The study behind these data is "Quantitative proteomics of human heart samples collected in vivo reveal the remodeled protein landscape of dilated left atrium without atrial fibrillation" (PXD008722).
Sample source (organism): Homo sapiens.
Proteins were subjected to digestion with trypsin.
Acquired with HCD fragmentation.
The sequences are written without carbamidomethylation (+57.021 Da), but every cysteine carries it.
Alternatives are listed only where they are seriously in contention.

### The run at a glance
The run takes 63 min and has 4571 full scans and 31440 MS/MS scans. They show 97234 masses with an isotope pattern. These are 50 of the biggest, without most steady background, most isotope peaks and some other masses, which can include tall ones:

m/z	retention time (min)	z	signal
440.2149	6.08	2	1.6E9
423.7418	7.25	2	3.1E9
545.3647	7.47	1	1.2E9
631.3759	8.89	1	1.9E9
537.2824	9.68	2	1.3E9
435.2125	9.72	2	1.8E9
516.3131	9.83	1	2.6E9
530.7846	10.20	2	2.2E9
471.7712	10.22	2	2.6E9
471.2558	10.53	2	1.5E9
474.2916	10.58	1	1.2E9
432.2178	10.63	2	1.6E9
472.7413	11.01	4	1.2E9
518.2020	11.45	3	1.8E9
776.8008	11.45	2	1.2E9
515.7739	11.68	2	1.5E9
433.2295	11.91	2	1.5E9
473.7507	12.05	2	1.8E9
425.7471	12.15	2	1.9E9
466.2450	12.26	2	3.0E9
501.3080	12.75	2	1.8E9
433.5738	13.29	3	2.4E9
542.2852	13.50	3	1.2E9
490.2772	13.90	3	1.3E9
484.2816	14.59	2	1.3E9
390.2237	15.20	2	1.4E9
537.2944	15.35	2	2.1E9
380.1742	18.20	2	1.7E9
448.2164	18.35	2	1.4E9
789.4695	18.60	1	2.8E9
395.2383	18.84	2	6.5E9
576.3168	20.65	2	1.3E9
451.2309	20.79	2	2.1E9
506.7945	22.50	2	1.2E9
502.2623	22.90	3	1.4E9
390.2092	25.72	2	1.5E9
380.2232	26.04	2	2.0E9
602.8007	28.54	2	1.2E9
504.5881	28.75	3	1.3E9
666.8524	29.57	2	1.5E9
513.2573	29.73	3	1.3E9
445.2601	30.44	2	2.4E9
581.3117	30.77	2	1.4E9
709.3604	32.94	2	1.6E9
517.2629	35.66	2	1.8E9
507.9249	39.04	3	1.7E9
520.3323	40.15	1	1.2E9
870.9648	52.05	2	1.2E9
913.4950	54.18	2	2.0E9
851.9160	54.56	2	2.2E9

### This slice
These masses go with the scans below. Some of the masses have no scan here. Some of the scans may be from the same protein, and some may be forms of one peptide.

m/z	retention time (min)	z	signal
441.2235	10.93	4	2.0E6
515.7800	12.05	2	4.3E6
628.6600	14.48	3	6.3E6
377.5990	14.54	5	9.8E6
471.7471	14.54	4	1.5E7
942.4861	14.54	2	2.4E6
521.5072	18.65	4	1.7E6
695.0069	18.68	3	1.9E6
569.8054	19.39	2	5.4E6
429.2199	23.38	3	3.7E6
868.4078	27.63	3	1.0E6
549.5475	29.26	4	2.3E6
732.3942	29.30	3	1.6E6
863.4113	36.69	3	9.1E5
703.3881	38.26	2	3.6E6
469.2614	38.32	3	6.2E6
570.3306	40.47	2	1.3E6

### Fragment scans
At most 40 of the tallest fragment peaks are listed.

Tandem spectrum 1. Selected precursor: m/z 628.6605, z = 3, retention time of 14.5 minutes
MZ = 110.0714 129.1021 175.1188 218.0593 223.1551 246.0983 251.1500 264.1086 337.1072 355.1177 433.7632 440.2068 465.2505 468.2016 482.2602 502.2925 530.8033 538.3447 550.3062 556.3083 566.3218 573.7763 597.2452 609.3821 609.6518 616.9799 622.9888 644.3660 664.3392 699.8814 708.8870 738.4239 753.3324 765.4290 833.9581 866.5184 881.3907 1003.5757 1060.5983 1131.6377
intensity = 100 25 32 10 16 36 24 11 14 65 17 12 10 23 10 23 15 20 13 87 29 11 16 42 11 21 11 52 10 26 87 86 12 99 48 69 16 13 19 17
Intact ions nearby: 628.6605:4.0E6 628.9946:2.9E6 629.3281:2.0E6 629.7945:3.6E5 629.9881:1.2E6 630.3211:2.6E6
Possible sequences:
1. GCHLEGVAGHKEAHILR [0.99]
From: Endoglin (ENG, P17813)
Peak assignments:
imm. H 110.0714
y1+ 175.1188
b2+ 218.0593
int. HL-CO 223.1551
int. HL 251.1500
b3-H2O+ 337.1072
b3+ 355.1177
y7++ 433.7632
a4+ 440.2068
b4+ 468.2016
y8++ 502.2925
y9++ 530.8033
y4+ 538.3447
y15+++ 556.3083
y10++ 566.3218
b11++ 573.7763
b5+ 597.2452
y5+ 609.3821
y16+++ 609.6518
parent-NH3+++ 622.9888
y12++ 644.3660
y13-H2O++ 699.8814
y13++ 708.8870
y6+ 738.4239
b7+ 753.3324
y14++ 765.4290
y15++ 833.9581
y7+ 866.5184
b9+ 881.3907
y8+ 1003.5757
y9+ 1060.5983
y10+ 1131.6377

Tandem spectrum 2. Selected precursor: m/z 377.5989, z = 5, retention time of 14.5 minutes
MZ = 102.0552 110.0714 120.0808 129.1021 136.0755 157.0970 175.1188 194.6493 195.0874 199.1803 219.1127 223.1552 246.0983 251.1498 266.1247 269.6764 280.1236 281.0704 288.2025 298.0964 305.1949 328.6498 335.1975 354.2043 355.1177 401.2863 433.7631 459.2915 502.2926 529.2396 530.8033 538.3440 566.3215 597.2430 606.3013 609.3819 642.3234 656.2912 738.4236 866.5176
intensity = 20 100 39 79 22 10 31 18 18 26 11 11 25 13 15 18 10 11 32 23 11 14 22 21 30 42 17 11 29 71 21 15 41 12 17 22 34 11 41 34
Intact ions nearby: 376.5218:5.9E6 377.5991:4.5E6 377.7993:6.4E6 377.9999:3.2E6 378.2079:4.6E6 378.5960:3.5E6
Same neutral mass as scan 1, at another charge and at about the same time. Recurring here: scan 1's y4+, y5+, y6+, y7+, y7++, y8++, y9++ and y10++.
Possible sequences:
1. GCHLEGVAGHKEAHILR [0.99]
From: Endoglin (ENG, P17813)
Peak assignments:
imm. E 102.0552
imm. H 110.0714
int. GV-CO 129.1021
int. GV 157.0970
y1+ 175.1188
int. GH 195.0874
int. HL-CO 223.1552
int. HL 251.1498
int. AGH 266.1247
y4++ 269.6764
y2+ 288.2025
int. CH 298.0964
y5++ 305.1949
y8+++ 335.1975
y9+++ 354.2043
b3+ 355.1177
y3+ 401.2863
y7++ 433.7631
y8++ 502.2926
y9++ 530.8033
y4+ 538.3440
y10++ 566.3215
b5+ 597.2430
y5+ 609.3819
y6+ 738.4236
y7+ 866.5176

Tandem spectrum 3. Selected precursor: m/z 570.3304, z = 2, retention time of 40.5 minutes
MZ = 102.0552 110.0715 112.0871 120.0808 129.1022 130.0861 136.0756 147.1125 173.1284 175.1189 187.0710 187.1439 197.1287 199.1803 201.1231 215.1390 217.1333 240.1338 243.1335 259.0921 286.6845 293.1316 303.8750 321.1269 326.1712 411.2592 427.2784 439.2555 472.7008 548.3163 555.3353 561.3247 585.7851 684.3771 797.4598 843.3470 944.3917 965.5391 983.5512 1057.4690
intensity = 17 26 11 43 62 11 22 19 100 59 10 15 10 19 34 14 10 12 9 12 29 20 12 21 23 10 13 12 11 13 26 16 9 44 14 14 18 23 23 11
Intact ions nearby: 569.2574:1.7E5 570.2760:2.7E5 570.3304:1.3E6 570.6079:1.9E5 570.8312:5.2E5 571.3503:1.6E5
Possible sequences:
1. [Gln->pyro-Glu]-QLTLEQLRR [0.98]
From: Coiled-coil domain-containing protein 6 (CCDC6, Q16204)
Peak assignments:
imm. E 102.0552
imm. R-NH3 112.0871
y1+ 175.1189
a2+ 197.1287
y4++ 286.6845
b3+ 326.1712
a4+ 411.2592
y3-NH3+ 427.2784
b4+ 439.2555
y4-NH3+ 555.3353
parent-H2O++ 561.3247
y5-NH3+ 684.3771
y6-NH3+ 797.4598
b8+ 965.5391

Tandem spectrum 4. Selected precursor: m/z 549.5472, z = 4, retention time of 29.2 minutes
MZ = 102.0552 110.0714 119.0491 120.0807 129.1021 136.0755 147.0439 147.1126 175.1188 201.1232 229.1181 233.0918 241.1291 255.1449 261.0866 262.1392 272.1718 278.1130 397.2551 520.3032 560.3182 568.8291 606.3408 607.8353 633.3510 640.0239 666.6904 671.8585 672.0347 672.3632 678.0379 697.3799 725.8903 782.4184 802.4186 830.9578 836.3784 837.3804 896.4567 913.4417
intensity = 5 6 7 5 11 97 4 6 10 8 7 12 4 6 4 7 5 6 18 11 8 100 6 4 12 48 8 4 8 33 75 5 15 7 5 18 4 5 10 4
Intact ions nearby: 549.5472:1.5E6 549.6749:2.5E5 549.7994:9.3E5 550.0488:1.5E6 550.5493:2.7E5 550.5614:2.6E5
Possible sequences:
1. YNTRPLGQEPPRVSLSQPR [0.99]
From: Latent-transforming growth factor beta-binding protein 4 (LTBP4, Q8N2S1)
Peak assignments:
imm. E 102.0552
imm. Y 136.0755
y1+ 175.1188
int. SL 201.1232
y2-NH3+ 255.1449
b2-NH3+ 261.0866
y2+ 272.1718
b2+ 278.1130
y9++ 520.3032
y10-NH3++ 560.3182
y10++ 568.8291
y16+++ 606.3408
y11++ 633.3510
y17+++ 640.0239
y18+++ 678.0379
y12++ 697.3799
y13++ 725.8903
b7+ 802.4186
y15++ 830.9578

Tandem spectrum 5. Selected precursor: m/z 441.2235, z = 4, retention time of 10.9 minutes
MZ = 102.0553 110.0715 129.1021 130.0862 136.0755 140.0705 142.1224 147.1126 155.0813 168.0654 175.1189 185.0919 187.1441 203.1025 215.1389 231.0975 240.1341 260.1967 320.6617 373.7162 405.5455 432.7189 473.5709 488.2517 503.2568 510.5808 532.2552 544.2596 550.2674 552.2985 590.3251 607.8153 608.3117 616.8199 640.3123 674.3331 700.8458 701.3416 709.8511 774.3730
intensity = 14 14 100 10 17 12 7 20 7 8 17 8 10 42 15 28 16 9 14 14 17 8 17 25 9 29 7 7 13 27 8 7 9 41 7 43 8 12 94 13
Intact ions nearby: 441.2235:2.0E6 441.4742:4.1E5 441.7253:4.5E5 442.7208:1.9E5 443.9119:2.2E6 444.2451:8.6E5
Possible sequences:
1. ITEADEKNDRTSLNR [0.99]
From: Large ribosomal subunit protein mL46 (MRPL46, Q9H2W6)
Peak assignments:
imm. E 102.0553
y1+ 175.1189
a2+ 187.1441
int. TE-CO 203.1025
b2+ 215.1389
int. TE 231.0975
y6++ 373.7162
y12+++ 473.5709
y8++ 488.2517
y14+++ 550.2674
y9++ 552.2985
y5+ 590.3251
y10-H2O++ 607.8153
y10-NH3++ 608.3117
y10++ 616.8199
y11++ 674.3331
y12-H2O++ 700.8458
y12-NH3++ 701.3416
y12++ 709.8511
y13++ 774.3730

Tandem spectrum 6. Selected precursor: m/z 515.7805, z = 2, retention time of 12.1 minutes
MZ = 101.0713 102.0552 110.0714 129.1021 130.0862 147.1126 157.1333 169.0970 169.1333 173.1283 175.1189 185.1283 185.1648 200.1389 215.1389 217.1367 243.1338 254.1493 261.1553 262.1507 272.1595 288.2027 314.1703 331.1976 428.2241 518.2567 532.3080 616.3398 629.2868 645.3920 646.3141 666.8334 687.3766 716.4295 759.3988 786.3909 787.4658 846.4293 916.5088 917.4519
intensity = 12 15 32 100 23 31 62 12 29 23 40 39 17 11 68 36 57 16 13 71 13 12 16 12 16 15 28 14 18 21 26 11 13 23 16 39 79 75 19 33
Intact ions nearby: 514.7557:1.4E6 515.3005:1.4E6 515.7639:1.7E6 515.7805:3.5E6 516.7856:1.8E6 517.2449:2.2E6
Possible sequences:
1. LASLQQENK [0.99]
From: Coiled-coil domain-containing protein 6 (CCDC6, Q16204)
Peak assignments:
imm. Q 101.0713
imm. E 102.0552
y1-H2O+ 129.1021
y1-NH3+ 130.0862
y1+ 147.1126
a2+ 157.1333
b2+ 185.1283
b3-H2O+ 254.1493
y2+ 261.1553
b3+ 272.1595
y4+ 518.2567
y5-NH3+ 629.2868
y5+ 646.3141
y6+ 759.3988
y7+ 846.4293

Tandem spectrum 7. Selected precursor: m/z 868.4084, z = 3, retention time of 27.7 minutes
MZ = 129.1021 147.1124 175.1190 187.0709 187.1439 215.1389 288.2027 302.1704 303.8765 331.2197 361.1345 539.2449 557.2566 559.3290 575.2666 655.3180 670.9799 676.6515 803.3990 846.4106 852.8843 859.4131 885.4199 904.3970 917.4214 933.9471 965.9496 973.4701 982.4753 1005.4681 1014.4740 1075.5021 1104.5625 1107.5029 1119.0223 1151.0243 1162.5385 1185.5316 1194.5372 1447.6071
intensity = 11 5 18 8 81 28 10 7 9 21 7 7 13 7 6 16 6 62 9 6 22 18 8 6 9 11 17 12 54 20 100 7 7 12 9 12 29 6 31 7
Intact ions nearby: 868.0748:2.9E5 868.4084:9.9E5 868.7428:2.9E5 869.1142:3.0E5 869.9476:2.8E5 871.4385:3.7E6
Possible sequences:
1. TLSSGEPPGTLTSAM[Oxidation]THDEDLDRR with an M+1 precursor [0.80]
2. TLSSGEPP[Oxidation]GTLTSAMTHDEDLDRR with an M+1 precursor [0.05]
Same sequence; the site is what is uncertain.
From: Coiled-coil domain-containing protein 93 (CCDC93, Q567U6)
Peak assignments, taking the likeliest candidate:
y1+ 175.1190
int. GE 187.0709
a2+ 187.1439
b2+ 215.1389
b3+ 302.1704
y2+ 331.2197
int. SSGE 361.1345
b6-H2O+ 557.2566
y4+ 559.3290
b6+ 575.2666
y6+ 803.3990
y16-CH4SO++ 885.4199
y16++ 917.4214
y17-CH4SO++ 933.9471
y17++ 965.9496
y18-CH4SO++ 982.4753
y18-H2O++ 1005.4681
y18++ 1014.4740
y20-CH4SO++ 1075.5021
y20++ 1107.5029
y21-CH4SO++ 1119.0223
y21++ 1151.0243
y22-CH4SO++ 1162.5385
y22-H2O++ 1185.5316
y22++ 1194.5372

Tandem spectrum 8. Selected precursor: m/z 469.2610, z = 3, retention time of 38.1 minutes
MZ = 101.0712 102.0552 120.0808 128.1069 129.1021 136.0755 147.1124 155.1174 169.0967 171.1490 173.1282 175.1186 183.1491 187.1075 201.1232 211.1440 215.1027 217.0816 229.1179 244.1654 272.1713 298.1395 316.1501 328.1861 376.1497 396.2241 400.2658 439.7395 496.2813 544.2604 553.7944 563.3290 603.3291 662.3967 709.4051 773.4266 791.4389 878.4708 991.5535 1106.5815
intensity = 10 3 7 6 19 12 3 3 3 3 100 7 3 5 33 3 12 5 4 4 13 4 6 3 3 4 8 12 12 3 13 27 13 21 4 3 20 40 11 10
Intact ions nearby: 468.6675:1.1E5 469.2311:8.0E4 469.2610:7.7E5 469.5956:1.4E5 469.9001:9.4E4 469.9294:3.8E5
Possible sequences:
1. TVVDLSEVYKPR [0.99]
From: Coiled-coil domain-containing protein 93 (CCDC93, Q567U6)
Peak assignments:
imm. E 102.0552
imm. Y 136.0755
a2+ 173.1282
y1+ 175.1186
int. VD-CO 187.1075
b2+ 201.1232
int. VD 215.1027
int. SE 217.0816
int. DL 229.1179
y2+ 272.1713
int. DLS-H2O 298.1395
int. DLS 316.1501
int. VDL 328.1861
y6++ 396.2241
y3+ 400.2658
y7++ 439.7395
y8++ 496.2813
y9++ 553.7944
y4+ 563.3290
y10++ 603.3291
y5+ 662.3967
y6-H2O+ 773.4266
y6+ 791.4389
y7+ 878.4708
y8+ 991.5535
y9+ 1106.5815

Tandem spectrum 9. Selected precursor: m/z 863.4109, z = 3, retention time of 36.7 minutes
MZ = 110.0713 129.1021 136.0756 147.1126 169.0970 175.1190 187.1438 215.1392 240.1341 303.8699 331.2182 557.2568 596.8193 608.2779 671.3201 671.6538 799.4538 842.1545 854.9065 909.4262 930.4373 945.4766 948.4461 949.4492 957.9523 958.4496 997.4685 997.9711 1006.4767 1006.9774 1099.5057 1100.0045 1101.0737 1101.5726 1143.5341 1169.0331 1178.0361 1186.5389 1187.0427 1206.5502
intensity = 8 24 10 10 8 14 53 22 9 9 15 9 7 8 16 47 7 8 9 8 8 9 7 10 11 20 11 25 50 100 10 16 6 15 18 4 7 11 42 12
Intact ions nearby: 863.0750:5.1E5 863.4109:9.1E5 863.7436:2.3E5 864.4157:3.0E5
Possible sequences:
1. TLSSGEPPGTLTSAMTHDEDLDRR with an M+2 precursor [0.90]
From: Coiled-coil domain-containing protein 93 (CCDC93, Q567U6)
Peak assignments:
imm. H 110.0713
y1+ 175.1190
a2+ 187.1438
b2+ 215.1392
y2+ 331.2182
b6-H2O+ 557.2568
y16++ 909.4262
y17-NH3++ 949.4492
y17++ 957.9523
y17++ iso1 958.4496
y18-H2O++ 997.4685
y18-NH3++ 997.9711
y18++ 1006.4767
y18++ iso1 1006.9774
y20++ 1099.5057
y20++ iso1 1100.0045
y22-NH3++ 1178.0361
y22++ 1186.5389
y22++ iso1 1187.0427
b23++ 1206.5502

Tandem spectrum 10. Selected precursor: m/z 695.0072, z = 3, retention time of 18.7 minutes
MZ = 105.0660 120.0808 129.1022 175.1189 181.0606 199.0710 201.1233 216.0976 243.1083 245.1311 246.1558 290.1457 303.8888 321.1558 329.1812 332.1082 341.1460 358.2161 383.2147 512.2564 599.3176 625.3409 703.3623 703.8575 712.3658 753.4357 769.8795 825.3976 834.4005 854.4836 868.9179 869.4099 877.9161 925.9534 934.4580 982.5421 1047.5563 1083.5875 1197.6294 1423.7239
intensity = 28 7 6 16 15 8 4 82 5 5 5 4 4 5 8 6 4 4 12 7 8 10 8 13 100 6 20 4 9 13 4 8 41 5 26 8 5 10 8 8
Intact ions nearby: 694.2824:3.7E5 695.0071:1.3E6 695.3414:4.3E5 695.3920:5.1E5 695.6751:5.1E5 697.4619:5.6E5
Possible sequences:
1. SQISEDPENTQTKLEHAR [0.99]
From: CAP-Gly domain-containing linker protein 1 (CLIP1, P30622)
Peak assignments:
y1+ 175.1189
b2-NH3+ 199.0710
int. IS 201.1233
b2+ 216.0976
y2+ 246.1558
b3+ 329.1812
int. SED 332.1082
int. PEN 341.1460
y3+ 383.2147
y4+ 512.2564
y10++ 599.3176
y5+ 625.3409
y12-H2O++ 703.3623
y12-NH3++ 703.8575
y12++ 712.3658
y6+ 753.4357
y13++ 769.8795
y14-H2O++ 825.3976
y14++ 834.4005
y7+ 854.4836
y15-H2O++ 868.9179
y15-NH3++ 869.4099
y15++ 877.9161
y16-NH3++ 925.9534
y16++ 934.4580
y8+ 982.5421
y9+ 1083.5875
y10+ 1197.6294
y12+ 1423.7239

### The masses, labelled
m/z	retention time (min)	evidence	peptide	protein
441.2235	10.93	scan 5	ITEADEKNDRTSLNR	MRPL46
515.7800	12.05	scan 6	LASLQQENK	CCDC6
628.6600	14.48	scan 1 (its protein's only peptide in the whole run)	GCHLEGVAGHKEAHILR	ENG (rests on one peptide)
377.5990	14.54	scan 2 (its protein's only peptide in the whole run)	GCHLEGVAGHKEAHILR	ENG (rests on one peptide)
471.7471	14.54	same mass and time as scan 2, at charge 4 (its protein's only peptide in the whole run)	GCHLEGVAGHKEAHILR	ENG (rests on one peptide)
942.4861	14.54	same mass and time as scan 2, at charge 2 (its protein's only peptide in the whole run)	GCHLEGVAGHKEAHILR	ENG (rests on one peptide)
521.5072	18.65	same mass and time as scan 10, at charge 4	SQISEDPENTQTKLEHAR	CLIP1
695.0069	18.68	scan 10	SQISEDPENTQTKLEHAR	CLIP1
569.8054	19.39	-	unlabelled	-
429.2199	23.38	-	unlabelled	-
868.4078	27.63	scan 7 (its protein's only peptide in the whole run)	TLSSGEPPGTLTSAM[Oxidation]THDEDLDRR with an M+1 precursor (site uncertain)	CCDC93 (rests on one peptide)
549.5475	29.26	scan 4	YNTRPLGQEPPRVSLSQPR	LTBP4
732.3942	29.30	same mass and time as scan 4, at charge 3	YNTRPLGQEPPRVSLSQPR	LTBP4
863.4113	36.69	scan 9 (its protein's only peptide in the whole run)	TLSSGEPPGTLTSAMTHDEDLDRR with an M+2 precursor	CCDC93 (rests on one peptide)
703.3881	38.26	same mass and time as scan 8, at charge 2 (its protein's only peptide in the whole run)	TVVDLSEVYKPR	CCDC93 (rests on one peptide)
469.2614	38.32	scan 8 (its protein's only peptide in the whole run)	TVVDLSEVYKPR	CCDC93 (rests on one peptide)
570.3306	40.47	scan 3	[Gln->pyro-Glu]-QLTLEQLRR	CCDC6

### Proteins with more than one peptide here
- Scans 3 and 6: 2 peptides of Coiled-coil domain-containing protein 6 (CCDC6, Q16204). These scans cover residues 63-71 and 189-197 of its 474 residues.
- Scans 7, 8 and 9: 2 peptides of Coiled-coil domain-containing protein 93 (CCDC93, Q567U6). These scans cover residues 168-179 and 433-456 of its 631 residues.